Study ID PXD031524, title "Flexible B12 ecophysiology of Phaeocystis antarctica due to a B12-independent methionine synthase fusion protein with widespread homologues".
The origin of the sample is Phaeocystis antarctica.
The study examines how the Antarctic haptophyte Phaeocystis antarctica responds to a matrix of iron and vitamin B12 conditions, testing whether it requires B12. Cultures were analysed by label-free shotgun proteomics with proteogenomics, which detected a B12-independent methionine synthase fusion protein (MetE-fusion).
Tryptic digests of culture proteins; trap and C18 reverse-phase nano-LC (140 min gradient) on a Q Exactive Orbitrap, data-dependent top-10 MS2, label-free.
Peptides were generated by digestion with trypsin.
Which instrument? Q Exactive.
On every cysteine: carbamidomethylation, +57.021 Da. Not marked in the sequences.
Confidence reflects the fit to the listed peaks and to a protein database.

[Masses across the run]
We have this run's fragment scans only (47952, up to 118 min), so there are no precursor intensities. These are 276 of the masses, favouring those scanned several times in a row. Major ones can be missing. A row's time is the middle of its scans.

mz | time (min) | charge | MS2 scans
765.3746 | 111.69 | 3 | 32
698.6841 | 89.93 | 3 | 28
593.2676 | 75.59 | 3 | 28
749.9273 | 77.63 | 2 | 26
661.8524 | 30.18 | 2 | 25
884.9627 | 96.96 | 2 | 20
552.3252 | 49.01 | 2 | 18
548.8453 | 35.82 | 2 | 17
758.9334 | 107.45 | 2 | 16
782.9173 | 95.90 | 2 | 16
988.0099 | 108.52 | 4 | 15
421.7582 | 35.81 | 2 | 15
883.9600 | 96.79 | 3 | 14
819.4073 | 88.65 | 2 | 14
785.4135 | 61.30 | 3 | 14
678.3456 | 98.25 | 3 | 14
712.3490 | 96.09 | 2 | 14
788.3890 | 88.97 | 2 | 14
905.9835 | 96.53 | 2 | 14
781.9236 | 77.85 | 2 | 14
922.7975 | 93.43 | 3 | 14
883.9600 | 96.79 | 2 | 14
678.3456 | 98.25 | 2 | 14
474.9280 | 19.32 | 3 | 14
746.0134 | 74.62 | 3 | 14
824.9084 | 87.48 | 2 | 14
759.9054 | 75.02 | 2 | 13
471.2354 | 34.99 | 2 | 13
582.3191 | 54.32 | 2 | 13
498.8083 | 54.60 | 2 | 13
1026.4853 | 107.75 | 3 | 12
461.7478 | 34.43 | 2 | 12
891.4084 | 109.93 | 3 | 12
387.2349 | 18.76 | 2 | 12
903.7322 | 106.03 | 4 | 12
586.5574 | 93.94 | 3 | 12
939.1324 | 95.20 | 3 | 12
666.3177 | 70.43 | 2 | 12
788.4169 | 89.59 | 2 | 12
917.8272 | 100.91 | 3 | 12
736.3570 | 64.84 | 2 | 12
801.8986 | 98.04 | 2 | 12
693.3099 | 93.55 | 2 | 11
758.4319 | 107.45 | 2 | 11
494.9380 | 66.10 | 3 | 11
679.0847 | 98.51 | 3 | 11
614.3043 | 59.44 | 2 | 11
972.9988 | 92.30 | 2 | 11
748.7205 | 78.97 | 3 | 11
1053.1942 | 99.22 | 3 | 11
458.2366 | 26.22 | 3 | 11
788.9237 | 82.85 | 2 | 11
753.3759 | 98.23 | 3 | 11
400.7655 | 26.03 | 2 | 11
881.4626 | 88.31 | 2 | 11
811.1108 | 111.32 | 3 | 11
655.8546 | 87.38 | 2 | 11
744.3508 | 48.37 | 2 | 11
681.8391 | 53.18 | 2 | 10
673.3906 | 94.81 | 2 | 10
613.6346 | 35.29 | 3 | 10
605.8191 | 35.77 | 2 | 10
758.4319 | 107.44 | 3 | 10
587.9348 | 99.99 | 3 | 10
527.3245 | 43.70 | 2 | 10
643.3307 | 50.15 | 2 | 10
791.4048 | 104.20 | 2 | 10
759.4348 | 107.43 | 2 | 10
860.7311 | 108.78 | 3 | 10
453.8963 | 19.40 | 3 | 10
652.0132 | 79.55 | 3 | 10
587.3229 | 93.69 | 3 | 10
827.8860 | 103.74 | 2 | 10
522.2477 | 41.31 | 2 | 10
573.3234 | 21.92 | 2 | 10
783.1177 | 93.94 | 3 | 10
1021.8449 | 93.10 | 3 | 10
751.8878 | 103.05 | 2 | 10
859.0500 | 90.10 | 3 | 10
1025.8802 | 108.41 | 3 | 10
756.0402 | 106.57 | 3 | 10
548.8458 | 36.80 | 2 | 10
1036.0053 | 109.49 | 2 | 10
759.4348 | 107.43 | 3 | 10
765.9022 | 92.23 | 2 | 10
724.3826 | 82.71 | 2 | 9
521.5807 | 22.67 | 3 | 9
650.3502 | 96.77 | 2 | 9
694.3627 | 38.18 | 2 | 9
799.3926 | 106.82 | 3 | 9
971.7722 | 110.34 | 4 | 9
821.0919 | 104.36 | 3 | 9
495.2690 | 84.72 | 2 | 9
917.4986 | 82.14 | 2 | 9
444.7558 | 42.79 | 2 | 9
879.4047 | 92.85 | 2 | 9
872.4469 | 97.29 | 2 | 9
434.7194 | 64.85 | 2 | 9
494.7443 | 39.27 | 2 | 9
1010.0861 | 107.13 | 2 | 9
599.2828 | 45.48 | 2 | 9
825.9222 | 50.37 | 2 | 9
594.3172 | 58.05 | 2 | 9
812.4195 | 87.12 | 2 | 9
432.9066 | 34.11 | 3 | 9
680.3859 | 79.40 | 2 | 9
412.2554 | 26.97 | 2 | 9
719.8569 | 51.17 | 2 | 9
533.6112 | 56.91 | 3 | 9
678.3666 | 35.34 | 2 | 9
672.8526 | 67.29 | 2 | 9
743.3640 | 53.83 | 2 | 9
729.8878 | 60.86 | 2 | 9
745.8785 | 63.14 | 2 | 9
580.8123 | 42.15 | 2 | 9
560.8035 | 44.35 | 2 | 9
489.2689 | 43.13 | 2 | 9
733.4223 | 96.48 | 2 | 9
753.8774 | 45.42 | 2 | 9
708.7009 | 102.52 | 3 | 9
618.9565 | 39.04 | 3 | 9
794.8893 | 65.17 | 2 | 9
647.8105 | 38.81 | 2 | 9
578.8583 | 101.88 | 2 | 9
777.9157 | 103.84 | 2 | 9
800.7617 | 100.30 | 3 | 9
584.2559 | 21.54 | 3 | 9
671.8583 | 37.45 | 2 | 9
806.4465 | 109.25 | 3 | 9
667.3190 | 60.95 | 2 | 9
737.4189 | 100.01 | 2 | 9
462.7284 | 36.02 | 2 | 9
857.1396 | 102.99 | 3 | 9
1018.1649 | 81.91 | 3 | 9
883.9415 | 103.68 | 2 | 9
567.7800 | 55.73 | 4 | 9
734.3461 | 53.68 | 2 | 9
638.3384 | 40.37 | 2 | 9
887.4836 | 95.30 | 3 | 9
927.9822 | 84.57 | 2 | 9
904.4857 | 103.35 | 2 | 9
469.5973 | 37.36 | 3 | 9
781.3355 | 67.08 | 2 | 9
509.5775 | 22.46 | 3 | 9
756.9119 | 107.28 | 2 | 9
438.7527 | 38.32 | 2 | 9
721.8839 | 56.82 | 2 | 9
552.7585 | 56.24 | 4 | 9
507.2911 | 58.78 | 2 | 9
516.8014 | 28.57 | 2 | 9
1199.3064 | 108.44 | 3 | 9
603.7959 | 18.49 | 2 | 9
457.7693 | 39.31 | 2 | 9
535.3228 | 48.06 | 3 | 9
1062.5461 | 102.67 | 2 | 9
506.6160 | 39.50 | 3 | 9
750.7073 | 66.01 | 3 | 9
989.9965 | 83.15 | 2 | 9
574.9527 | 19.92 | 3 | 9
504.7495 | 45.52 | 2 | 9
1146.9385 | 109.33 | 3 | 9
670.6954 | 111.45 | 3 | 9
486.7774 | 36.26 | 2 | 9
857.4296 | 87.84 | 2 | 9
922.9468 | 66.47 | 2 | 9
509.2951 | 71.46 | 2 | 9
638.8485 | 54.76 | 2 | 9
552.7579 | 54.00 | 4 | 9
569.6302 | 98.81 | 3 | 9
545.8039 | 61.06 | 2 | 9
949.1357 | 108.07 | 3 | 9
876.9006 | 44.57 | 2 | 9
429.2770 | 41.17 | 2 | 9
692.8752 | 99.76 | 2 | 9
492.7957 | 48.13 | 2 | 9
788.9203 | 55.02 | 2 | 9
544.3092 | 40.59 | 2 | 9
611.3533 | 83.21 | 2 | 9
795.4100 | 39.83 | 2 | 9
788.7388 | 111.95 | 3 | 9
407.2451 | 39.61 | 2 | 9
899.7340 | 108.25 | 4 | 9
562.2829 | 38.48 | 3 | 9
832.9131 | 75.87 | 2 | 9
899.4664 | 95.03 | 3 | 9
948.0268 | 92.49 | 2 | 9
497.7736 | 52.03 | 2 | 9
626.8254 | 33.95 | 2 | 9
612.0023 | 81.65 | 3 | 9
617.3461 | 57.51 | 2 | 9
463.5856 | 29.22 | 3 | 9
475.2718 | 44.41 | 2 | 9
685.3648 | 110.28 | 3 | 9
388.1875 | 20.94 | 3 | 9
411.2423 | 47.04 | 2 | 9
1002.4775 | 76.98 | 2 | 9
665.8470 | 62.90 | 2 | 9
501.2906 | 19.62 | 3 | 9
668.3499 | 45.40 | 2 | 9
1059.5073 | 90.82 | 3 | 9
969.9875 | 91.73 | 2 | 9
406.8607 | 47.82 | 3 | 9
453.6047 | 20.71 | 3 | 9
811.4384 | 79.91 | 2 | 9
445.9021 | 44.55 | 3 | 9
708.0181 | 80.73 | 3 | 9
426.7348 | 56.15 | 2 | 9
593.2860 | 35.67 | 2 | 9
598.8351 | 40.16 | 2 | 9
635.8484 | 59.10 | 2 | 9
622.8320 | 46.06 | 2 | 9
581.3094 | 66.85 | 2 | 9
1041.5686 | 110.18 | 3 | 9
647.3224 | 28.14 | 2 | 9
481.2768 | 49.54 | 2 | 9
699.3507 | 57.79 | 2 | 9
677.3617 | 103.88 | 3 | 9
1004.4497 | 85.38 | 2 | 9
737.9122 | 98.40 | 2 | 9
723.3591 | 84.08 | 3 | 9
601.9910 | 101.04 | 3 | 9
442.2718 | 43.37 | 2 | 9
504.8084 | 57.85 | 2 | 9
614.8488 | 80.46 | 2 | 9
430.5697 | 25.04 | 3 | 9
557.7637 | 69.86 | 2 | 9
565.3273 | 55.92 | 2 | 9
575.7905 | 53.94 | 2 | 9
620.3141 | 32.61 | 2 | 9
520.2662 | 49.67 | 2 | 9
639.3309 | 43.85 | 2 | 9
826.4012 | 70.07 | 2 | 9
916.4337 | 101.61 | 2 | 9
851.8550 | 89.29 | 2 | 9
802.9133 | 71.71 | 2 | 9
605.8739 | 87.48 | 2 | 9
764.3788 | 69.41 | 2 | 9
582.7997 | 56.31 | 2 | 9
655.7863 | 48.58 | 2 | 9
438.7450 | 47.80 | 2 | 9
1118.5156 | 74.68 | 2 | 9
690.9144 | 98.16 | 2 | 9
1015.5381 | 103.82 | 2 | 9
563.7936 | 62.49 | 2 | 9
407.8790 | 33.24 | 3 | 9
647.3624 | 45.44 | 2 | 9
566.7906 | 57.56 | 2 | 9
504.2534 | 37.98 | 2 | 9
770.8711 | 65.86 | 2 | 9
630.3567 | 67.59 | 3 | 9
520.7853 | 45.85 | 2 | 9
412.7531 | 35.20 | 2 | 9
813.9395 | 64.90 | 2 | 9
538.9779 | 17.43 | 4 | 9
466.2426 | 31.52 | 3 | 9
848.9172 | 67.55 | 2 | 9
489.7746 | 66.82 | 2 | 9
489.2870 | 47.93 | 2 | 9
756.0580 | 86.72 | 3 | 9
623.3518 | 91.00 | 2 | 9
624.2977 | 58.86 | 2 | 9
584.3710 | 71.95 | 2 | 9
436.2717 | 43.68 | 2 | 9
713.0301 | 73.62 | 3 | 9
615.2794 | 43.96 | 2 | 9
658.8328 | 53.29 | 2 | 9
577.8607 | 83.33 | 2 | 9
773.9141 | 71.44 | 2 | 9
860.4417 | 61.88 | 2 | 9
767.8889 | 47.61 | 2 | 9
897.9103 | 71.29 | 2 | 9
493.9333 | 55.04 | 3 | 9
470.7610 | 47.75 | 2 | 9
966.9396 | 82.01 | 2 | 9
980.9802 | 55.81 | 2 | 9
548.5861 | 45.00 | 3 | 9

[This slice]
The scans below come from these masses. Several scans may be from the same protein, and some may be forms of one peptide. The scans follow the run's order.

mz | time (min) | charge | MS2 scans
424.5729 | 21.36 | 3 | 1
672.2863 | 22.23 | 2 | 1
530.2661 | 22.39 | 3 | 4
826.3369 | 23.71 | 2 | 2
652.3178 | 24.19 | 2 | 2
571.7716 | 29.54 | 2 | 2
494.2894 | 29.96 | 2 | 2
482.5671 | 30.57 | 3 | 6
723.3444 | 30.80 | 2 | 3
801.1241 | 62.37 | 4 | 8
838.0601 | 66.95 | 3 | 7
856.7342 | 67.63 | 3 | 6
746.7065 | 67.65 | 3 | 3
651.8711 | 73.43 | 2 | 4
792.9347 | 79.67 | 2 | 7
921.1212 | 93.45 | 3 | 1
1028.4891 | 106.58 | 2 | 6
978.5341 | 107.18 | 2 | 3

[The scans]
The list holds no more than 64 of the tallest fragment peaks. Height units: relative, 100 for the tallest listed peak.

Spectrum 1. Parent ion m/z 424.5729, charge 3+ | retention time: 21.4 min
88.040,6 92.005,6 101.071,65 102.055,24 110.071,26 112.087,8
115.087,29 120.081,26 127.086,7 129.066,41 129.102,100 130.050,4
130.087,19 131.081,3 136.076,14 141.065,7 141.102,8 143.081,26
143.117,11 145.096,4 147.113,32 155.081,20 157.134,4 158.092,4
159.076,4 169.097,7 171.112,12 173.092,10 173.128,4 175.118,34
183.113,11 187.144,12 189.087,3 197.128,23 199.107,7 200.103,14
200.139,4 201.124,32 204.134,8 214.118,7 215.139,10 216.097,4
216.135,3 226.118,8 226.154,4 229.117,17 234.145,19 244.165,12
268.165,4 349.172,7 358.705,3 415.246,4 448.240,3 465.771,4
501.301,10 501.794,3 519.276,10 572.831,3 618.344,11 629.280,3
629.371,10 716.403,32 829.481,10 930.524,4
Best match: GAAAATLSQTRPK, 99%
Assigned peaks: 147.11 -> y1 | 244.17 -> y2 | 629.37 -> y5 | 716.40 -> y6 | 358.71 -> y6²⁺ | 829.48 -> y7 | 415.25 -> y7²⁺ | 930.52 -> y8 | 465.77 -> y8²⁺ | 129.07 -> b2 | 200.10 -> b3 | 129.10 -> y1-H2O | 130.09 -> y1-NH3 | 226.15 -> y2-H2O | 101.07 -> a2 | 214.12 -> AAA internal | 112.09 -> imm. R-NH3

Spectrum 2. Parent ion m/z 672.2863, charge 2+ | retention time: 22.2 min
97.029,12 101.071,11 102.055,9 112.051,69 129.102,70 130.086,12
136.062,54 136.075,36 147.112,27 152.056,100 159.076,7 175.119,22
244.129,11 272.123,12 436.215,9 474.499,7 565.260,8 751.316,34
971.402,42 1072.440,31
Best match: DGVTGYGEESSSR, 99%
Assigned peaks: 175.12 -> y1 | 436.22 -> y4 | 565.26 -> y5 | 751.32 -> y7 | 971.40 -> y9 | 1072.44 -> y10 | 272.12 -> b3 | 244.13 -> a3 | 102.06 -> imm. E | 136.08 -> imm. Y

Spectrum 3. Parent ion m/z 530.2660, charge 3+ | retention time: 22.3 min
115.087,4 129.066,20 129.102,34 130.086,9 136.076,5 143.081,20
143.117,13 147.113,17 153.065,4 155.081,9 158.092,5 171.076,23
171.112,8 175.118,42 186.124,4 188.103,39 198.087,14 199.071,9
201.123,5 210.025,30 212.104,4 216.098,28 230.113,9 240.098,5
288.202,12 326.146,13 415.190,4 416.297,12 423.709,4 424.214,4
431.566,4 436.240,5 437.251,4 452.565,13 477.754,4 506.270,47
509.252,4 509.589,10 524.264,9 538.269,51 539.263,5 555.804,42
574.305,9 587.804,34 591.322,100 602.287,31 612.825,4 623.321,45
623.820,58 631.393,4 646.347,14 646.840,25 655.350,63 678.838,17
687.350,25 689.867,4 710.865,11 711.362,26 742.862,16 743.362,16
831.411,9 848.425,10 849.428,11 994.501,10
Best match: NTQAVGM[Oxidation]IRPGSGER, 99%
Assigned peaks: 175.12 -> y1 | 602.29 -> y6 | 436.24 -> y8²⁺ | 538.27 -> y10²⁺ | 587.80 -> y11²⁺ | 623.32 -> y12²⁺ | 687.35 -> y13²⁺ | 216.10 -> b2 | 415.19 -> b4 | 158.09 -> y1-NH3 | 506.27 -> y10-CH4SO²⁺ | 555.80 -> y11-CH4SO²⁺ | 591.32 -> y12-CH4SO²⁺ | 655.35 -> y13-CH4SO²⁺ | 678.84 -> y13-NH3²⁺ | 198.09 -> b2-H2O | 199.07 -> b2-NH3 | 326.15 -> b3-H2O | 188.10 -> a2 | 524.26 -> parent-H2O³⁺ | 623.82 -> y12²⁺ iso1

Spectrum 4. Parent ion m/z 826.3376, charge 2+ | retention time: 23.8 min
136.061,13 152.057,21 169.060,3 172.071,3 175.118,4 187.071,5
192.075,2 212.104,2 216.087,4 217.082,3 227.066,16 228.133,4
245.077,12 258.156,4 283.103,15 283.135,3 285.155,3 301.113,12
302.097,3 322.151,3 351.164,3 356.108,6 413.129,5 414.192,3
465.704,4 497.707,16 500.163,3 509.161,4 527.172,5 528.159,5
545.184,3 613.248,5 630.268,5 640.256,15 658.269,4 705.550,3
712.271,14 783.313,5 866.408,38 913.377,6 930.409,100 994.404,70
Best match: EDEGNLPNANM[Oxidation]EM[Oxidation]R, 99%
Assigned peaks: 175.12 -> y1 | 322.15 -> y2 | 712.27 -> y5 | 783.31 -> y6 | 994.40 -> y8 | 497.71 -> y8²⁺ | 245.08 -> b2 | 545.18 -> b5 | 658.27 -> b6 | 258.16 -> y2-CH4SO | 930.41 -> y8-CH4SO | 465.70 -> y8-CH4SO²⁺ | 227.07 -> b2-H2O | 356.11 -> b3-H2O | 413.13 -> b4-H2O | 527.17 -> b5-H2O | 528.16 -> b5-NH3 | 640.26 -> b6-H2O | 217.08 -> a2 | 630.27 -> a6 | 169.06 -> EG-H2O internal | 172.07 -> GN internal | 187.07 -> EG internal | 212.10 -> PN internal | 228.13 -> NL internal | 283.10 -> EGN-H2O internal | 285.16 -> GNL internal | 301.11 -> EGN internal | 302.10 -> DEG internal

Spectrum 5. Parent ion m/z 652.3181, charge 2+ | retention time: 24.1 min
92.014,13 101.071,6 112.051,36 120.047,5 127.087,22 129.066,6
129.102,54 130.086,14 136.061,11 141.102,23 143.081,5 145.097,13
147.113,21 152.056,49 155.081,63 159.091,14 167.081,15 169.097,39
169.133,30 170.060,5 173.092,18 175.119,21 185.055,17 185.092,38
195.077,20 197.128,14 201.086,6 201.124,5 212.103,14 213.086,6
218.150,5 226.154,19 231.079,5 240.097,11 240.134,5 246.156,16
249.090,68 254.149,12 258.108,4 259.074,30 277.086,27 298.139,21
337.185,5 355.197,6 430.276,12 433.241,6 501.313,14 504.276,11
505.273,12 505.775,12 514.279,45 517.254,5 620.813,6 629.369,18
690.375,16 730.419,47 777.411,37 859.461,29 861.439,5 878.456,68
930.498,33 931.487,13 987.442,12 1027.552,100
Best match: M[Oxidation]EPAETQAAIAR, 99%
Assigned peaks: 175.12 -> y1 | 246.16 -> y2 | 430.28 -> y4 | 501.31 -> y5 | 629.37 -> y6 | 730.42 -> y7 | 859.46 -> y8 | 930.50 -> y9 | 1027.55 -> y10 | 514.28 -> y10²⁺ | 277.09 -> b2 | 505.27 -> y10-H2O²⁺ | 213.09 -> b2-CH4SO | 259.07 -> b2-H2O | 120.05 -> a1 | 249.09 -> a2 | 298.14 -> EPA internal | 101.07 -> imm. Q | 505.78 -> y10-H2O²⁺ iso1
Probably co-isolated: ATGPVTSSVANTAK, charge 2, m/z 652.35; its peaks: 147.11 -> y1 | 173.09 -> b2 | 218.15 -> y2 | 433.24 -> y4 | 504.28 -> y5 | 690.38 -> y7 | 777.41 -> y8 | 878.46 -> y9

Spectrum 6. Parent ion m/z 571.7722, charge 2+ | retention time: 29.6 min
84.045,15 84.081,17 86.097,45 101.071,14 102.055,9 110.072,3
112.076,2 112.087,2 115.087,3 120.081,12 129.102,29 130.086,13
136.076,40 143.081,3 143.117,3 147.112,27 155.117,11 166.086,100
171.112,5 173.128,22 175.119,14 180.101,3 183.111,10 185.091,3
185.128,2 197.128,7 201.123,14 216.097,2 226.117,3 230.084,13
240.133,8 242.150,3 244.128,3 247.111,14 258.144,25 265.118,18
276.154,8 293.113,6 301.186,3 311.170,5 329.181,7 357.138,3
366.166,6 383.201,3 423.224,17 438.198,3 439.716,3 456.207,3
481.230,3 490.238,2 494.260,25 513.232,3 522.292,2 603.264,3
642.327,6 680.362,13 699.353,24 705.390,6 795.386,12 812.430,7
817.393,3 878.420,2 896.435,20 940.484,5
Best match: VM[Oxidation]TDGTVFEK, 99%
Assigned peaks: 147.11 -> y1 | 276.15 -> y2 | 423.22 -> y3 | 522.29 -> y4 | 680.36 -> y6 | 795.39 -> y7 | 896.44 -> y8 | 247.11 -> b2 | 129.10 -> y1-H2O | 130.09 -> y1-NH3 | 258.14 -> y2-H2O | 878.42 -> y8-H2O | 439.72 -> y8-H2O²⁺ | 513.23 -> y9-H2O²⁺ | 183.11 -> b2-CH4SO | 456.21 -> b5-CH4SO | 84.05 -> imm. E-H2O | 84.08 -> imm. K-NH3 | 102.06 -> imm. E | 120.08 -> imm. F

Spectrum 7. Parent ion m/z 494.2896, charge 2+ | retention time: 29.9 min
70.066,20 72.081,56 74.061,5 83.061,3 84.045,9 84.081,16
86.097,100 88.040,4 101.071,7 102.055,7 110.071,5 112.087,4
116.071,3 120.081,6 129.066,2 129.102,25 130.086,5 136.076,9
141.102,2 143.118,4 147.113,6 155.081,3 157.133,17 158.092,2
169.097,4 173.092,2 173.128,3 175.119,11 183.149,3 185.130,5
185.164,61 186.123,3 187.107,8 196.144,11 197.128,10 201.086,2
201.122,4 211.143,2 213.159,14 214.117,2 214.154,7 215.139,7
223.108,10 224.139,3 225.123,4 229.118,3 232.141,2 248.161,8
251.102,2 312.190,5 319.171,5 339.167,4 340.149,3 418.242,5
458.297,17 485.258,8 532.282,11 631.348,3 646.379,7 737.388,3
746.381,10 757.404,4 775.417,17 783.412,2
Best match: LVESTPLTK, 99%
Assigned peaks: 147.11 -> y1 | 248.16 -> y2 | 458.30 -> y4 | 646.38 -> y6 | 775.42 -> y7 | 213.16 -> b2 | 129.10 -> y1-H2O | 130.09 -> y1-NH3 | 757.40 -> y7-H2O | 185.16 -> a2 | 183.15 -> PL-CO internal | 197.13 -> LT-H2O internal | 201.12 -> VE-CO internal | 211.14 -> PL internal | 215.14 -> LT internal | 229.12 -> VE internal | 312.19 -> TPL internal | 70.07 -> imm. P | 72.08 -> imm. V | 74.06 -> imm. T | 84.05 -> imm. E-H2O | 84.08 -> imm. K-NH3 | 86.10 -> imm. L/I | 102.06 -> imm. E

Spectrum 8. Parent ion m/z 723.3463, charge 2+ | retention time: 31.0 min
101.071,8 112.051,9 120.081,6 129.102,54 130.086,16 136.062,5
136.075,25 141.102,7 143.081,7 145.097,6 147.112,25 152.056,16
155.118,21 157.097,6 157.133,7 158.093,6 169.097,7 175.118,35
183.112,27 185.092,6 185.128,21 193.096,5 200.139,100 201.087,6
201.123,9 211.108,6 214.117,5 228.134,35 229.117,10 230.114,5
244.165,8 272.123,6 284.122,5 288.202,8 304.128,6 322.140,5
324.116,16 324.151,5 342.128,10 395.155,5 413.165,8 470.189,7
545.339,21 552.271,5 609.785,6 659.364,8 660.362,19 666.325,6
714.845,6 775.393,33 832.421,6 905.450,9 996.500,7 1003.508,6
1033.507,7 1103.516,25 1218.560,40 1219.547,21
Best match: NLDDNVDDEKLR, 99%
Assigned peaks: 175.12 -> y1 | 288.20 -> y2 | 545.34 -> y4 | 660.36 -> y5 | 775.39 -> y6 | 552.27 -> y9²⁺ | 1218.56 -> y10 | 609.79 -> y10²⁺ | 666.33 -> y11²⁺ | 228.13 -> b2 | 158.09 -> y1-NH3 | 211.11 -> b2-NH3 | 200.14 -> a2 | 201.12 -> LD-CO internal | 214.12 -> NV internal | 229.12 -> LD internal

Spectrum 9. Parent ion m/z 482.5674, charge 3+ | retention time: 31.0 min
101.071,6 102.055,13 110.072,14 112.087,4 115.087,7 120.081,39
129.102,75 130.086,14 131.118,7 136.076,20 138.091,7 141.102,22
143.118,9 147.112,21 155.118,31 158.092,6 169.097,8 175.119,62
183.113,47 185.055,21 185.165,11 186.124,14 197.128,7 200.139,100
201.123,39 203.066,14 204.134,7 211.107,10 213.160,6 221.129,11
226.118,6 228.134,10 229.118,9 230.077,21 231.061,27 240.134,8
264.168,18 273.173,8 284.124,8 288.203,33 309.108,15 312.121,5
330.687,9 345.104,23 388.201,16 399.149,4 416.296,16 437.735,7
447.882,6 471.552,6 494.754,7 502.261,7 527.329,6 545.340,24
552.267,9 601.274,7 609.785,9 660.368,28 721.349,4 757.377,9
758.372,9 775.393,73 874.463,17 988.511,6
The same neutral mass as scan 8, in a different charge state and at about the same time. Shared peaks include scan 8's b2, y1, y2, y4, y5, y6, y9²⁺ and y10²⁺.
Best match: NLDDNVDDEKLR, 99%
Assigned peaks: 175.12 -> y1 | 288.20 -> y2 | 416.30 -> y3 | 545.34 -> y4 | 273.17 -> y4²⁺ | 660.37 -> y5 | 330.69 -> y5²⁺ | 775.39 -> y6 | 388.20 -> y6²⁺ | 874.46 -> y7 | 437.74 -> y7²⁺ | 988.51 -> y8 | 494.75 -> y8²⁺ | 552.27 -> y9²⁺ | 609.79 -> y10²⁺ | 228.13 -> b2 | 158.09 -> y1-NH3 | 527.33 -> y4-H2O | 264.17 -> y4-H2O²⁺ | 757.38 -> y6-H2O | 758.37 -> y6-NH3 | 601.27 -> y10-NH3²⁺ | 211.11 -> b2-NH3 | 200.14 -> a2 | 201.12 -> LD-CO internal | 203.07 -> DD-CO internal | 229.12 -> LD internal | 230.08 -> DN internal | 231.06 -> DD internal | 345.10 -> DDN internal | 102.06 -> imm. E | 112.09 -> imm. R-NH3

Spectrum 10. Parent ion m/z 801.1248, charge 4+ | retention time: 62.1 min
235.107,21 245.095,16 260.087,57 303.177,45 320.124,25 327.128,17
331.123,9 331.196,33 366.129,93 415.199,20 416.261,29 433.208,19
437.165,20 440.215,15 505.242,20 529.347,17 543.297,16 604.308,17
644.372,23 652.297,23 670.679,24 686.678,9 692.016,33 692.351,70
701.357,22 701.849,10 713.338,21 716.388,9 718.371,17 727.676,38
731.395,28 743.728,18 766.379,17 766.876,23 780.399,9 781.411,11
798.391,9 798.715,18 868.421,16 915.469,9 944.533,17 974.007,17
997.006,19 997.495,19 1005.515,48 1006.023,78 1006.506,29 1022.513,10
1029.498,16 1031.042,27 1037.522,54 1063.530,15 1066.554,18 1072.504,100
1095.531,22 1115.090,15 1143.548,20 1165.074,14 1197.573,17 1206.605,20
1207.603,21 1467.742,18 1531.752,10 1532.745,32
Best match: SDYASGDLGFDPM[Oxidation]GLKPNNPSELKEM[Oxidation]QTK, 90%
Assigned peaks: 652.30 -> y5 | 780.40 -> y6 | 1022.51 -> y8 | 1206.61 -> y10 | 1531.75 -> y13 | 766.38 -> y13²⁺ | 915.47 -> y16²⁺ | 1037.52 -> y18²⁺ | 692.02 -> y18³⁺ | 798.39 -> y21³⁺ | 366.13 -> b3 | 437.17 -> b4 | 505.24 -> y4-H2O | 1467.74 -> y13-CH4SO | 1005.52 -> y18-CH4SO²⁺ | 260.09 -> SGD internal | 320.12 -> GFD internal | 331.12 -> ASGD internal | 415.20 -> PM[Oxidation]GL internal | 433.21 -> DLGF internal | 543.30 -> PM[Oxidation]GLK internal | 692.35 -> y18³⁺ iso1 | 766.88 -> y13²⁺ iso1 | 1006.02 -> y18-CH4SO²⁺ iso1 | 1207.60 -> y10 iso1

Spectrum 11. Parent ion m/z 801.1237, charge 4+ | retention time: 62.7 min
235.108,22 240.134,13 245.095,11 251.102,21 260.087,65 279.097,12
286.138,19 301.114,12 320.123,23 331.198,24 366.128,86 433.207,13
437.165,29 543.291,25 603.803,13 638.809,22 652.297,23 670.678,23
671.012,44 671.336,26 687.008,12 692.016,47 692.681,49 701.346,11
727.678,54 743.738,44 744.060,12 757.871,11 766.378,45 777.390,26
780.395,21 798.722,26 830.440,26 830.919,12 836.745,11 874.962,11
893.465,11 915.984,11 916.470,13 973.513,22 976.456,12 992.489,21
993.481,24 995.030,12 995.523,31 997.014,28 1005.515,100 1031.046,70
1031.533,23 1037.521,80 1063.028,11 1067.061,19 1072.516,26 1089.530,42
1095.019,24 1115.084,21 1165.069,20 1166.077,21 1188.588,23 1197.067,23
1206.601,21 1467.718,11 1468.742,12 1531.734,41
Same precursor as scan 10. Shared peaks include that scan's b4, y5, y6, y10, y13, y13²⁺, y18²⁺ and y18³⁺.
Best match: SDYASGDLGFDPM[Oxidation]GLKPNNPSELKEM[Oxidation]QTK, 90%
Assigned peaks: 652.30 -> y5 | 780.40 -> y6 | 893.47 -> y7 | 1206.60 -> y10 | 603.80 -> y10²⁺ | 1531.73 -> y13 | 766.38 -> y13²⁺ | 1037.52 -> y18²⁺ | 692.02 -> y18³⁺ | 1095.02 -> y19²⁺ | 1197.07 -> y21²⁺ | 366.13 -> b3 | 437.17 -> b4 | 1188.59 -> y10-H2O | 757.87 -> y13-NH3²⁺ | 1005.52 -> y18-CH4SO²⁺ | 1063.03 -> y19-CH4SO²⁺ | 1165.07 -> y21-CH4SO²⁺ | 260.09 -> SGD internal | 286.14 -> GDL internal | 320.12 -> GFD internal | 433.21 -> DLGF internal | 543.29 -> PM[Oxidation]GLK internal

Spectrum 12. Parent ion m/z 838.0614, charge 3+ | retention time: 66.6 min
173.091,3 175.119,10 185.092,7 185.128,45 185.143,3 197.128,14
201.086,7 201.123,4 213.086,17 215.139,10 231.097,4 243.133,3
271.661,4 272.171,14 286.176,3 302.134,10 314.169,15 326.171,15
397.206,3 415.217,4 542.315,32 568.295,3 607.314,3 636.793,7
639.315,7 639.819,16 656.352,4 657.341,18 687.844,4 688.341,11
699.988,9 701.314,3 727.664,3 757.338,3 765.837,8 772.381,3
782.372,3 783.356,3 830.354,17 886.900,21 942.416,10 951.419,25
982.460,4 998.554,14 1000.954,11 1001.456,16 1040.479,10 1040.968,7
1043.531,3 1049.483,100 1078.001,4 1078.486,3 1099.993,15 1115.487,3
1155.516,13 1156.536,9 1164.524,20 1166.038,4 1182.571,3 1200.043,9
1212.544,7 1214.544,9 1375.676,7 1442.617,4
Best match: LAETPVELEEEE[Methyl]EEVDDNRPR, 30% or LAETPVELEEEEE[Methyl]EVDDNRPR, 30% or LAETPVELEEEEEE[Methyl]VDDNRPR, 20% or LAETPVELEEEEEEVD[Methyl]DNRPR, 10% or other, 10%
Same sequence; the site is what is uncertain.
Assigned peaks for the leading candidate: 175.12 -> y1 | 272.17 -> y2 | 542.32 -> y4 | 271.66 -> y4²⁺ | 657.34 -> y5 | 636.79 -> y10²⁺ | 701.31 -> y11²⁺ | 765.84 -> y12²⁺ | 830.35 -> y13²⁺ | 886.90 -> y14²⁺ | 951.42 -> y15²⁺ | 1000.95 -> y16²⁺ | 1049.48 -> y17²⁺ | 1164.52 -> y19²⁺ | 1200.04 -> y20²⁺ | 185.13 -> b2 | 314.17 -> b3 | 415.22 -> b4 | 982.46 -> y8-H2O | 942.42 -> y15-H2O²⁺ | 1040.48 -> y17-H2O²⁺ | 1040.97 -> y17-NH3²⁺ | 1155.52 -> y19-H2O²⁺ | 397.21 -> b4-H2O | 286.18 -> a3 | 173.09 -> AE-CO internal | 197.13 -> PV internal | 201.09 -> AE internal | 213.09 -> ET-H2O internal | 215.14 -> EL-CO internal | 231.10 -> ET internal | 243.13 -> EL internal | 302.13 -> AET internal | 326.17 -> PVE internal | 568.30 -> PVELE internal | 1001.46 -> y16²⁺ iso1

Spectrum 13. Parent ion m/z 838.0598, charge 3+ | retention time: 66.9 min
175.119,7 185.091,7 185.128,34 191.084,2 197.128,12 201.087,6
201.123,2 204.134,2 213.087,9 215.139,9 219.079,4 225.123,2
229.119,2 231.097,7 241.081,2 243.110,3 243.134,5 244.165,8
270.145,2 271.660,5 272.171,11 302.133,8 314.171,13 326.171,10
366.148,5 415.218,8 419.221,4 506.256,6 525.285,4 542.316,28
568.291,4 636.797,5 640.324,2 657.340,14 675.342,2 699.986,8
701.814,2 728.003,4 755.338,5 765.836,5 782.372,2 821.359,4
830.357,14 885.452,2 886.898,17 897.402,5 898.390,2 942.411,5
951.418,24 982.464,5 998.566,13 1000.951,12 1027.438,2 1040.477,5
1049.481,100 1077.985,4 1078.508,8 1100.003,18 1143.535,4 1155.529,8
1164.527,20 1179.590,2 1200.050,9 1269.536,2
Best match: LAETPVELEEEEE[Methyl]EVDDNRPR, 30% or LAETPVELEEEEEEVD[Methyl]DNRPR, 25% or LAETPVELEEEEEE[Methyl]VDDNRPR, 15% or LAETPVELEEEE[Methyl]EEVDDNRPR, 5% or other, 25%
Same sequence; the site is what is uncertain.
Assigned peaks for the leading candidate: 175.12 -> y1 | 272.17 -> y2 | 542.32 -> y4 | 271.66 -> y4²⁺ | 657.34 -> y5 | 1143.54 -> y9 | 636.80 -> y10²⁺ | 765.84 -> y12²⁺ | 830.36 -> y13²⁺ | 886.90 -> y14²⁺ | 951.42 -> y15²⁺ | 1000.95 -> y16²⁺ | 1049.48 -> y17²⁺ | 1100.00 -> y18²⁺ | 1164.53 -> y19²⁺ | 1200.05 -> y20²⁺ | 185.13 -> b2 | 314.17 -> b3 | 415.22 -> b4 | 525.29 -> y4-NH3 | 755.34 -> y6-NH3 | 982.46 -> y8-H2O | 821.36 -> y13-H2O²⁺ | 942.41 -> y15-H2O²⁺ | 1040.48 -> y17-H2O²⁺ | 1155.53 -> y19-H2O²⁺ | 197.13 -> PV internal | 201.09 -> AE internal | 201.12 -> VE-CO internal | 213.09 -> ET-H2O internal | 215.14 -> EL-CO internal | 225.12 -> EL-H2O internal | 229.12 -> VE internal | 231.10 -> ET internal | 243.13 -> EL internal | 302.13 -> AET internal | 326.17 -> PVE internal

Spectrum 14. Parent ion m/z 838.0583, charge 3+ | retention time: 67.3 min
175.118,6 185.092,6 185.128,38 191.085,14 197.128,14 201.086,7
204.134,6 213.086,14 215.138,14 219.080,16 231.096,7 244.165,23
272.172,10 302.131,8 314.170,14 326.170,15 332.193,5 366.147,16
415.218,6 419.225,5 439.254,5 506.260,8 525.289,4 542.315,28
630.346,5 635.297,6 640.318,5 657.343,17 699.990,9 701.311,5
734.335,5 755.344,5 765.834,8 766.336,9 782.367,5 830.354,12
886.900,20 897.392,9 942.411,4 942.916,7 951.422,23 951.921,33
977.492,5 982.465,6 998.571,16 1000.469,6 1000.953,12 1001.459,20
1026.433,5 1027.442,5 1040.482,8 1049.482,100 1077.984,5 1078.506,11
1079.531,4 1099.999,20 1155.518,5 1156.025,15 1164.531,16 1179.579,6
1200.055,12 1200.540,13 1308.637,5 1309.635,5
Best match: LAETPVELEEEE[Methyl]EEVDDNRPR, 25% or LAETPVELEEE[Methyl]EEEVDDNRPR, 25% or LAETPVELEEEEE[Methyl]EVDDNRPR, 25% or LAETPVELEEEEEE[Methyl]VDDNRPR, 5% or other, 20%
Same sequence; the site is what is uncertain.
Assigned peaks for the leading candidate: 175.12 -> y1 | 272.17 -> y2 | 542.32 -> y4 | 657.34 -> y5 | 1000.47 -> y8 | 701.31 -> y11²⁺ | 765.83 -> y12²⁺ | 830.35 -> y13²⁺ | 886.90 -> y14²⁺ | 951.42 -> y15²⁺ | 1000.95 -> y16²⁺ | 1049.48 -> y17²⁺ | 1100.00 -> y18²⁺ | 1164.53 -> y19²⁺ | 1200.06 -> y20²⁺ | 185.13 -> b2 | 314.17 -> b3 | 415.22 -> b4 | 525.29 -> y4-NH3 | 640.32 -> y5-NH3 | 755.34 -> y6-NH3 | 982.47 -> y8-H2O | 942.41 -> y15-H2O²⁺ | 942.92 -> y15-NH3²⁺ | 1040.48 -> y17-H2O²⁺ | 1155.52 -> y19-H2O²⁺ | 1156.03 -> y19-NH3²⁺ | 197.13 -> PV internal | 201.09 -> AE internal | 213.09 -> ET-H2O internal | 231.10 -> ET internal | 326.17 -> PVE internal | 439.25 -> PVEL internal | 766.34 -> y12²⁺ iso1 | 951.92 -> y15²⁺ iso1 | 1001.46 -> y16²⁺ iso1

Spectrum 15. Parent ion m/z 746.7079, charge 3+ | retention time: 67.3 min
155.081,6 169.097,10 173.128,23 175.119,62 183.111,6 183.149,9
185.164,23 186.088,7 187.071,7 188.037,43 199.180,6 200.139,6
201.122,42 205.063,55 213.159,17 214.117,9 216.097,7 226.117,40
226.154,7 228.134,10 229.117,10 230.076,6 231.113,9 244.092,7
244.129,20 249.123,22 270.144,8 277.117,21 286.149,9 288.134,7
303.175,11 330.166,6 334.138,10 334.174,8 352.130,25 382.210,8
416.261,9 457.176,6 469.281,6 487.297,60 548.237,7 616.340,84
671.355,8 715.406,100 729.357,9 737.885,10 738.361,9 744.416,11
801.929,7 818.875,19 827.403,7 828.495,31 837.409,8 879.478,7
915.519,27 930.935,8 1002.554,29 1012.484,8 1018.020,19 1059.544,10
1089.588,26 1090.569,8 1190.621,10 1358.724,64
Best match: GM[Oxidation]FEGVDKPATSSSLVEALQR, 99%
Assigned peaks: 175.12 -> y1 | 303.18 -> y2 | 416.26 -> y3 | 487.30 -> y4 | 616.34 -> y5 | 715.41 -> y6 | 828.50 -> y7 | 915.52 -> y8 | 1002.55 -> y9 | 1089.59 -> y10 | 1358.72 -> y13 | 879.48 -> y17²⁺ | 205.06 -> b2 | 352.13 -> b3 | 286.15 -> y2-NH3 | 671.36 -> y13-NH3²⁺ | 288.13 -> b3-CH4SO | 169.10 -> PA internal | 173.13 -> SL-CO internal | 183.11 -> SL-H2O internal | 185.16 -> LV-CO internal | 187.07 -> EG internal | 201.12 -> SL internal | 213.16 -> LV internal | 226.15 -> KP internal | 229.12 -> VE internal | 244.13 -> DK internal | 249.12 -> FE-CO internal | 270.14 -> PAT internal | 277.12 -> FE internal | 334.14 -> FEG internal

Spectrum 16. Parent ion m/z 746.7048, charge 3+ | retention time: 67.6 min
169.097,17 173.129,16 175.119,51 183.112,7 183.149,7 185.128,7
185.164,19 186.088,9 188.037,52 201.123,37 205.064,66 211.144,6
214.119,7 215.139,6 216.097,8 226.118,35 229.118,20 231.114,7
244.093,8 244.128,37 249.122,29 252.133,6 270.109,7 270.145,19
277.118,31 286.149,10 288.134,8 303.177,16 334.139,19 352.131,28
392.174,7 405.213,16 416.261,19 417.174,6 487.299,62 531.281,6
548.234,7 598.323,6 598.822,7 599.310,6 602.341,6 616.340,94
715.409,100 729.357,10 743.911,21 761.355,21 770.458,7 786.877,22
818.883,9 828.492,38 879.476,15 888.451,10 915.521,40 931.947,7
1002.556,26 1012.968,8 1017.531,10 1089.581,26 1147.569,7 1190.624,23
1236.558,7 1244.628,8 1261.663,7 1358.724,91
The same precursor as scan 15 and at about the same time. Shared peaks include scan 15's y5, y6, y7, y8, y9, y10, y13 and y17²⁺.
Best match: GM[Oxidation]FEGVDKPATSSSLVEALQR, 99%
Assigned peaks: 175.12 -> y1 | 303.18 -> y2 | 416.26 -> y3 | 487.30 -> y4 | 616.34 -> y5 | 715.41 -> y6 | 828.49 -> y7 | 915.52 -> y8 | 1002.56 -> y9 | 1089.58 -> y10 | 1190.62 -> y11 | 1261.66 -> y12 | 1358.72 -> y13 | 743.91 -> y14²⁺ | 879.48 -> y17²⁺ | 1017.53 -> y19²⁺ | 205.06 -> b2 | 352.13 -> b3 | 1236.56 -> b12 | 286.15 -> y2-NH3 | 598.32 -> y5-H2O | 599.31 -> y5-NH3 | 1244.63 -> y12-NH3 | 288.13 -> b3-CH4SO | 417.17 -> b4-CH4SO | 169.10 -> PA internal | 173.13 -> SL-CO internal | 183.11 -> SL-H2O internal | 185.13 -> AL internal | 201.12 -> SL internal | 229.12 -> VE internal | 244.13 -> DK internal | 249.12 -> FE-CO internal | 252.13 -> PAT-H2O internal | 270.15 -> PAT internal | 277.12 -> FE internal | 334.14 -> FEG internal

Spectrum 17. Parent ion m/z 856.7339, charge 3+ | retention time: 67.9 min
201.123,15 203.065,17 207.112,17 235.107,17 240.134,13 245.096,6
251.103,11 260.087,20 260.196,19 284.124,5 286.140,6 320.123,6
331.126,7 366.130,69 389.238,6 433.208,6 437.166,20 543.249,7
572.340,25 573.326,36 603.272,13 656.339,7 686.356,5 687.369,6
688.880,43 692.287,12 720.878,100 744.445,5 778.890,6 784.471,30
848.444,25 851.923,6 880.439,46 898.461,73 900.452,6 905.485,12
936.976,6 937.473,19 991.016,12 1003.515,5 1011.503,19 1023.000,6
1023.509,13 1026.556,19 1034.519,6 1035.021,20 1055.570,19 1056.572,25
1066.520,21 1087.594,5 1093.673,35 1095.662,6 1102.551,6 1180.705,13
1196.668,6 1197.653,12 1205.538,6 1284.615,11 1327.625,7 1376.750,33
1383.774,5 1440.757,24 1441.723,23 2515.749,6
Relative to scan 11, the neutral mass is about 633.29 Da lighter. The peaks in common include scan 11's b3 and b4. Shifted by that mass, divided by the ion's charge: scan 11's y10 to 573.33 (y5 here), y13 to 898.46 (y8 here), y18²⁺ to 720.88 (y13²⁺ here), y21²⁺ to 880.44 (y16²⁺ here).
Best match: SDYASGDLGFDPM[Oxidation]GLKPNNPSELK, 99%
Assigned peaks: 260.20 -> y2 | 389.24 -> y3 | 573.33 -> y5 | 687.37 -> y6 | 898.46 -> y8 | 1026.56 -> y9 | 1196.67 -> y11 | 1440.76 -> y13 | 720.88 -> y13²⁺ | 851.92 -> y15²⁺ | 880.44 -> y16²⁺ | 936.98 -> y17²⁺ | 1023.00 -> y19²⁺ | 1066.52 -> y20²⁺ | 203.07 -> b2 | 366.13 -> b3 | 437.17 -> b4 | 1376.75 -> y13-CH4SO | 688.88 -> y13-CH4SO²⁺ | 1034.52 -> y20-CH4SO²⁺ | 207.11 -> YA-CO internal | 235.11 -> YA internal | 245.10 -> PM[Oxidation] internal | 260.09 -> SGD internal | 286.14 -> GDL internal | 320.12 -> GFD internal | 331.13 -> ASGD internal | 433.21 -> DLGF internal | 1023.51 -> y19²⁺ iso1

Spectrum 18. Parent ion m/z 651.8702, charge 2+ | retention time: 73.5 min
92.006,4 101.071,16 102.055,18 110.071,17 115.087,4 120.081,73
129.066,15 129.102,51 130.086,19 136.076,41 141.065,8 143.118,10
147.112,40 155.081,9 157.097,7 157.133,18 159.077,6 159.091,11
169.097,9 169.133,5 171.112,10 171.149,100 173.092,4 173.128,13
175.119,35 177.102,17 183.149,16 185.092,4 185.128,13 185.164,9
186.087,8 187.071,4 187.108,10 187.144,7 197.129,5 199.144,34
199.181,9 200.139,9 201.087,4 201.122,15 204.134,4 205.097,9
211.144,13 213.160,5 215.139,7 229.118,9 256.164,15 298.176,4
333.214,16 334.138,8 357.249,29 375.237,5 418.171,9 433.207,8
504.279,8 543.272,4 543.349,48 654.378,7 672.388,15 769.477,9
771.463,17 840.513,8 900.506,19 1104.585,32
Best match: VVGFEVEPLSVK, 99%
Assigned peaks: 147.11 -> y1 | 333.21 -> y3 | 543.35 -> y5 | 672.39 -> y6 | 771.46 -> y7 | 900.51 -> y8 | 1104.59 -> y10 | 199.14 -> b2 | 256.16 -> b3 | 129.10 -> y1-H2O | 130.09 -> y1-NH3 | 654.38 -> y6-H2O | 171.15 -> a2 | 157.10 -> VG internal | 169.10 -> SV-H2O internal | 173.13 -> LS-CO internal | 177.10 -> GF-CO internal | 183.15 -> PL-CO internal | 187.11 -> SV internal | 201.12 -> LS internal | 205.10 -> GF internal | 211.14 -> PL internal | 229.12 -> EV internal | 298.18 -> PLS internal | 334.14 -> GFE internal | 433.21 -> VGFE internal | 102.06 -> imm. E | 120.08 -> imm. F

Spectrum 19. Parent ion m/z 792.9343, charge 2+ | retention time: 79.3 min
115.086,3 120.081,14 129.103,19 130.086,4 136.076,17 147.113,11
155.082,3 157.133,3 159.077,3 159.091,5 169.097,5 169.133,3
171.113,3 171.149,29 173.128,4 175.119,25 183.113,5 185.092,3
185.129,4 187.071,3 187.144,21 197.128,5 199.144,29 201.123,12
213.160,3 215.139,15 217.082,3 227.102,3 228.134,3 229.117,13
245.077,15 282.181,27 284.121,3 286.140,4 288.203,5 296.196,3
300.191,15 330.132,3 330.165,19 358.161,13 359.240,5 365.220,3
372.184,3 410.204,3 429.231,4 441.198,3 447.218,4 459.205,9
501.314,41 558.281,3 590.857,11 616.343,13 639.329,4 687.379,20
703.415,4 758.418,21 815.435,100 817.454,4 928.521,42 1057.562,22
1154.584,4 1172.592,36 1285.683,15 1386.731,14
Best match: VVTLDELGAADAAALR, 99%
Assigned peaks: 175.12 -> y1 | 288.20 -> y2 | 359.24 -> y3 | 501.31 -> y5 | 616.34 -> y6 | 687.38 -> y7 | 758.42 -> y8 | 815.44 -> y9 | 928.52 -> y10 | 1057.56 -> y11 | 1172.59 -> y12 | 1285.68 -> y13 | 1386.73 -> y14 | 199.14 -> b2 | 300.19 -> b3 | 1154.58 -> y12-H2O | 282.18 -> b3-H2O | 639.33 -> b6-H2O | 171.15 -> a2 | 157.13 -> AL-CO internal | 159.08 -> AD-CO internal | 171.11 -> LG internal | 173.13 -> VT-CO internal | 183.11 -> VT-H2O internal | 185.13 -> AL internal | 187.07 -> AD internal | 187.14 -> TL-CO internal | 197.13 -> TL-H2O internal | 201.12 -> VT internal | 215.14 -> TL internal | 217.08 -> DE-CO internal | 229.12 -> LD internal | 245.08 -> DE internal | 330.17 -> TLD internal | 358.16 -> LDE internal | 429.23 -> VTLD internal | 459.21 -> TLDE internal

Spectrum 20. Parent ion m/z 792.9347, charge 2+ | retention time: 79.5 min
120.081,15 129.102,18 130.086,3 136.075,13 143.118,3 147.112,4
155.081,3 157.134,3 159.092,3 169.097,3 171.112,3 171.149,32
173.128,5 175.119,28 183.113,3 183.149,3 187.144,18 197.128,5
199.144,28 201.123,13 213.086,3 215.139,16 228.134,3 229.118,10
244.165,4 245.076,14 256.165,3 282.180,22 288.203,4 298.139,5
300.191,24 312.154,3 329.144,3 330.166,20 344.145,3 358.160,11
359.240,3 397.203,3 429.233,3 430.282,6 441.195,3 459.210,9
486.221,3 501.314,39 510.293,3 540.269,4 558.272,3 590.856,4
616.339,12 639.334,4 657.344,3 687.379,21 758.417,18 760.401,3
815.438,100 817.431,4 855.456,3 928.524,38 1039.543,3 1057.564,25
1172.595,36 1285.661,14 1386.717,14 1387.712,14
The same precursor as scan 19 and at about the same time. Shared peaks include that scan's y7, y8, y9, y10, y11, y12, y13 and y14.
Best match: VVTLDELGAADAAALR, 99%
Assigned peaks: 175.12 -> y1 | 288.20 -> y2 | 359.24 -> y3 | 430.28 -> y4 | 501.31 -> y5 | 616.34 -> y6 | 687.38 -> y7 | 758.42 -> y8 | 815.44 -> y9 | 928.52 -> y10 | 1057.56 -> y11 | 1172.60 -> y12 | 1285.66 -> y13 | 1386.72 -> y14 | 199.14 -> b2 | 300.19 -> b3 | 657.34 -> b6 | 1039.54 -> y11-H2O | 282.18 -> b3-H2O | 510.29 -> b5-H2O | 639.33 -> b6-H2O | 171.15 -> a2 | 143.12 -> LG-CO internal | 171.11 -> LG internal | 173.13 -> VT-CO internal | 183.11 -> VT-H2O internal | 187.14 -> TL-CO internal | 197.13 -> TL-H2O internal | 201.12 -> VT internal | 215.14 -> TL internal | 229.12 -> LD internal | 245.08 -> DE internal | 256.17 -> AAL internal | 312.15 -> TLD-H2O internal | 329.14 -> AADA internal | 330.17 -> TLD internal | 358.16 -> LDE internal | 429.23 -> VTLD internal | 459.21 -> TLDE internal | 1387.71 -> y14 iso1

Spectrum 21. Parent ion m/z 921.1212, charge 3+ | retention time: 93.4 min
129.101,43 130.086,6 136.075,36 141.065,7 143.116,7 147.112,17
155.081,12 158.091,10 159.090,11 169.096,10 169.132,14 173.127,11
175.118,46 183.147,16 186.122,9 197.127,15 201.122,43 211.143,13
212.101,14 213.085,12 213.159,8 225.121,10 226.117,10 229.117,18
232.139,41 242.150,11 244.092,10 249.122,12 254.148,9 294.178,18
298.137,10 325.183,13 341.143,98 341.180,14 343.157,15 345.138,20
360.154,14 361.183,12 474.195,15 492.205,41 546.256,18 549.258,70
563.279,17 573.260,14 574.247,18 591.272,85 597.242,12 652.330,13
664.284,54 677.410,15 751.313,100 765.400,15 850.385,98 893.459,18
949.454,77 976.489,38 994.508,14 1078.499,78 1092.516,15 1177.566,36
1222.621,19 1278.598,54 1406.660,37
Best match: FTENVPGADPLTLQTVEVVSDSTEGR, 99%
Assigned peaks: 175.12 -> y1 | 232.14 -> y2 | 361.18 -> y3 | 549.26 -> y5 | 664.28 -> y6 | 751.31 -> y7 | 850.39 -> y8 | 949.45 -> y9 | 1078.50 -> y10 | 1177.57 -> y11 | 1278.60 -> y12 | 1406.66 -> y13 | 249.12 -> b2 | 492.21 -> b4 | 591.27 -> b5 | 158.09 -> y1-NH3 | 360.15 -> b3-H2O | 474.20 -> b4-H2O | 573.26 -> b5-H2O | 574.25 -> b5-NH3 | 563.28 -> a5 | 155.08 -> PG internal | 169.13 -> VP-CO internal | 173.13 -> TV-CO internal | 183.15 -> PL-CO internal | 197.13 -> VP internal | 201.12 -> TV internal | 211.14 -> PL internal | 213.09 -> DP internal | 226.12 -> PGA internal | 229.12 -> VE internal | 242.15 -> LQ internal | 244.09 -> EN internal | 254.15 -> VPG internal | 325.18 -> VPGA internal | 341.14 -> PGAD internal | 343.16 -> ENV internal | 345.14 -> TEN internal

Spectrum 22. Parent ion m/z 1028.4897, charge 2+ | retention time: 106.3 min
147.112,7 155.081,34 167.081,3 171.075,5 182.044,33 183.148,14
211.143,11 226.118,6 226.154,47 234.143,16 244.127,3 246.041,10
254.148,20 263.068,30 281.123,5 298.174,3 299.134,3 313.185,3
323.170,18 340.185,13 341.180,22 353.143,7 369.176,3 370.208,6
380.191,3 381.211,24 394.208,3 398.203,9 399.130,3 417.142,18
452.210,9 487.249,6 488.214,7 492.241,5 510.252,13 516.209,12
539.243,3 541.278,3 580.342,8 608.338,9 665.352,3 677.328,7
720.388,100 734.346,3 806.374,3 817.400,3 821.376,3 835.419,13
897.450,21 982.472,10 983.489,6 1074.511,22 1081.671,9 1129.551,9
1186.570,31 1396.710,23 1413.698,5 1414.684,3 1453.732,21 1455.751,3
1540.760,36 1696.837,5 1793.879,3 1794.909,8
Best match: DM[Oxidation]PGVSGPIGFFDPLEFSK, 99%
Assigned peaks: 147.11 -> y1 | 234.14 -> y2 | 381.21 -> y3 | 510.25 -> y4 | 720.39 -> y6 | 835.42 -> y7 | 982.47 -> y8 | 1129.55 -> y9 | 1186.57 -> y10 | 1396.71 -> y12 | 1453.73 -> y13 | 1540.76 -> y14 | 1696.84 -> y16 | 897.45 -> y17²⁺ | 263.07 -> b2 | 417.14 -> b4 | 516.21 -> b5 | 492.24 -> y4-H2O | 817.40 -> y7-H2O | 353.14 -> b4-CH4SO | 399.13 -> b4-H2O | 452.21 -> b5-CH4SO | 539.24 -> b6-CH4SO | 488.21 -> a5 | 155.08 -> PG internal | 183.15 -> PI-CO internal | 211.14 -> PI internal | 226.12 -> GVS-H2O internal | 244.13 -> GVS internal | 254.15 -> PGV internal | 340.19 -> PLE internal | 341.18 -> PGVS internal | 398.20 -> PGVSG internal | 487.25 -> PLEF internal | 677.33 -> PIGFFD internal

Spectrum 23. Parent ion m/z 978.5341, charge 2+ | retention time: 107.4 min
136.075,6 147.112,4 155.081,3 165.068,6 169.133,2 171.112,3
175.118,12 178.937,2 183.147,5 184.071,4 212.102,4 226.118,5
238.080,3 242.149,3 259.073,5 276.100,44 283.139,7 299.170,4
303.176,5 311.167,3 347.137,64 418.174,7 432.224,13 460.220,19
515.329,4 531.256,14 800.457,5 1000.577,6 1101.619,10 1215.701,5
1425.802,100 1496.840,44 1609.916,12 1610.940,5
Best match: M[Oxidation]QAIAPNLTTVVGELVGAR, 99%
Assigned peaks: 175.12 -> y1 | 303.18 -> y3 | 515.33 -> y5 | 800.46 -> y8 | 1000.58 -> y10 | 1101.62 -> y11 | 1425.80 -> y14 | 1496.84 -> y15 | 1609.92 -> y16 | 276.10 -> b2 | 347.14 -> b3 | 460.22 -> b4 | 531.26 -> b5 | 212.10 -> b2-CH4SO | 259.07 -> b2-NH3 | 283.14 -> b3-CH4SO | 432.22 -> a4

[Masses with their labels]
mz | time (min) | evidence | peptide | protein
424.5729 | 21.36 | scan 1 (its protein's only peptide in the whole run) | GAAAATLSQTRPK | Uncharacterized protein (A0A7S0F1V0) (rests on one peptide)
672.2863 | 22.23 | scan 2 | DGVTGYGEESSSR | Plastid lipid-associated protein/fibrillin conserved domain-containing protein (A0A7S0HLU9)
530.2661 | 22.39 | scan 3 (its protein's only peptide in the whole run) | NTQAVGM[Oxidation]IRPGSGER | 50S ribosomal protein L27, chloroplastic (A0A7S0E4F0) (rests on one peptide)
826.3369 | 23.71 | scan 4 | EDEGNLPNANM[Oxidation]EM[Oxidation]R | coproporphyrinogen oxidase (A0A7S0EH10)
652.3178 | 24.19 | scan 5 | M[Oxidation]EPAETQAAIAR | Plastid lipid-associated protein/fibrillin conserved domain-containing protein (A0A7S0HLU9)
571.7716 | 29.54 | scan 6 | VM[Oxidation]TDGTVFEK | coproporphyrinogen oxidase (A0A7S0EH10)
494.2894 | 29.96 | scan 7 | LVESTPLTK | cytochrome-b5 reductase (A0A7S0EMP4)
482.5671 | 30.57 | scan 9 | NLDDNVDDEKLR | Polyadenylate-binding protein (A0A7S0ETD6)
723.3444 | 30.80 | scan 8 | NLDDNVDDEKLR | Polyadenylate-binding protein (A0A7S0ETD6)
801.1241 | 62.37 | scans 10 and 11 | SDYASGDLGFDPM[Oxidation]GLKPNNPSELKEM[Oxidation]QTK | Uncharacterized protein (A0A7S0F3J5)
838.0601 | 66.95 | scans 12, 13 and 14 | LAETPVELEEEEE[Methyl]EVDDNRPR (site uncertain) | Plastid lipid-associated protein/fibrillin conserved domain-containing protein (A0A7S0HLU9)
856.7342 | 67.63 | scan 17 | SDYASGDLGFDPM[Oxidation]GLKPNNPSELK | Uncharacterized protein (A0A7S0F3J5)
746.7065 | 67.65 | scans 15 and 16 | GM[Oxidation]FEGVDKPATSSSLVEALQR | Plastid lipid-associated protein/fibrillin conserved domain-containing protein (A0A7S0HLU9)
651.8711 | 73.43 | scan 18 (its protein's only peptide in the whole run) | VVGFEVEPLSVK | Transmembrane 9 superfamily member (A0A7S0E094) (rests on one peptide)
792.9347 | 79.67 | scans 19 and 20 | VVTLDELGAADAAALR | Plastid lipid-associated protein/fibrillin conserved domain-containing protein (A0A7S0HLU9)
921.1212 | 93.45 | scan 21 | FTENVPGADPLTLQTVEVVSDSTEGR | Plastid lipid-associated protein/fibrillin conserved domain-containing protein (A0A7S0HLU9)
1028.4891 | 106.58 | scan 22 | DM[Oxidation]PGVSGPIGFFDPLEFSK | Uncharacterized protein (A0A7S0F3J5)
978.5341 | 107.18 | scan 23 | M[Oxidation]QAIAPNLTTVVGELVGAR | Nop domain-containing protein (A0A7S0NG10)

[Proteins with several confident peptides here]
- Scans 2, 5, 12, 13, 14, 15, 16, 19, 20 and 21: 6 peptides of Plastid lipid-associated protein/fibrillin conserved domain-containing protein (PANT1444_LOCUS8647, A0A7S0HLU9). These scans cover residues 19-39, 52-67, 110-122, 131-156 and 229-261 of its 281 residues.
- Scans 4 and 6: 2 peptides of coproporphyrinogen oxidase (PANT1444_LOCUS7953, A0A7S0EH10). These scans cover residues 84-97 and 140-149 of its 398 residues.
- Scans 10, 11, 17 and 22: 3 peptides of Uncharacterized protein (PANT1444_LOCUS16800, A0A7S0F3J5). These scans cover residues 52-70 and 160-188 of its 215 residues.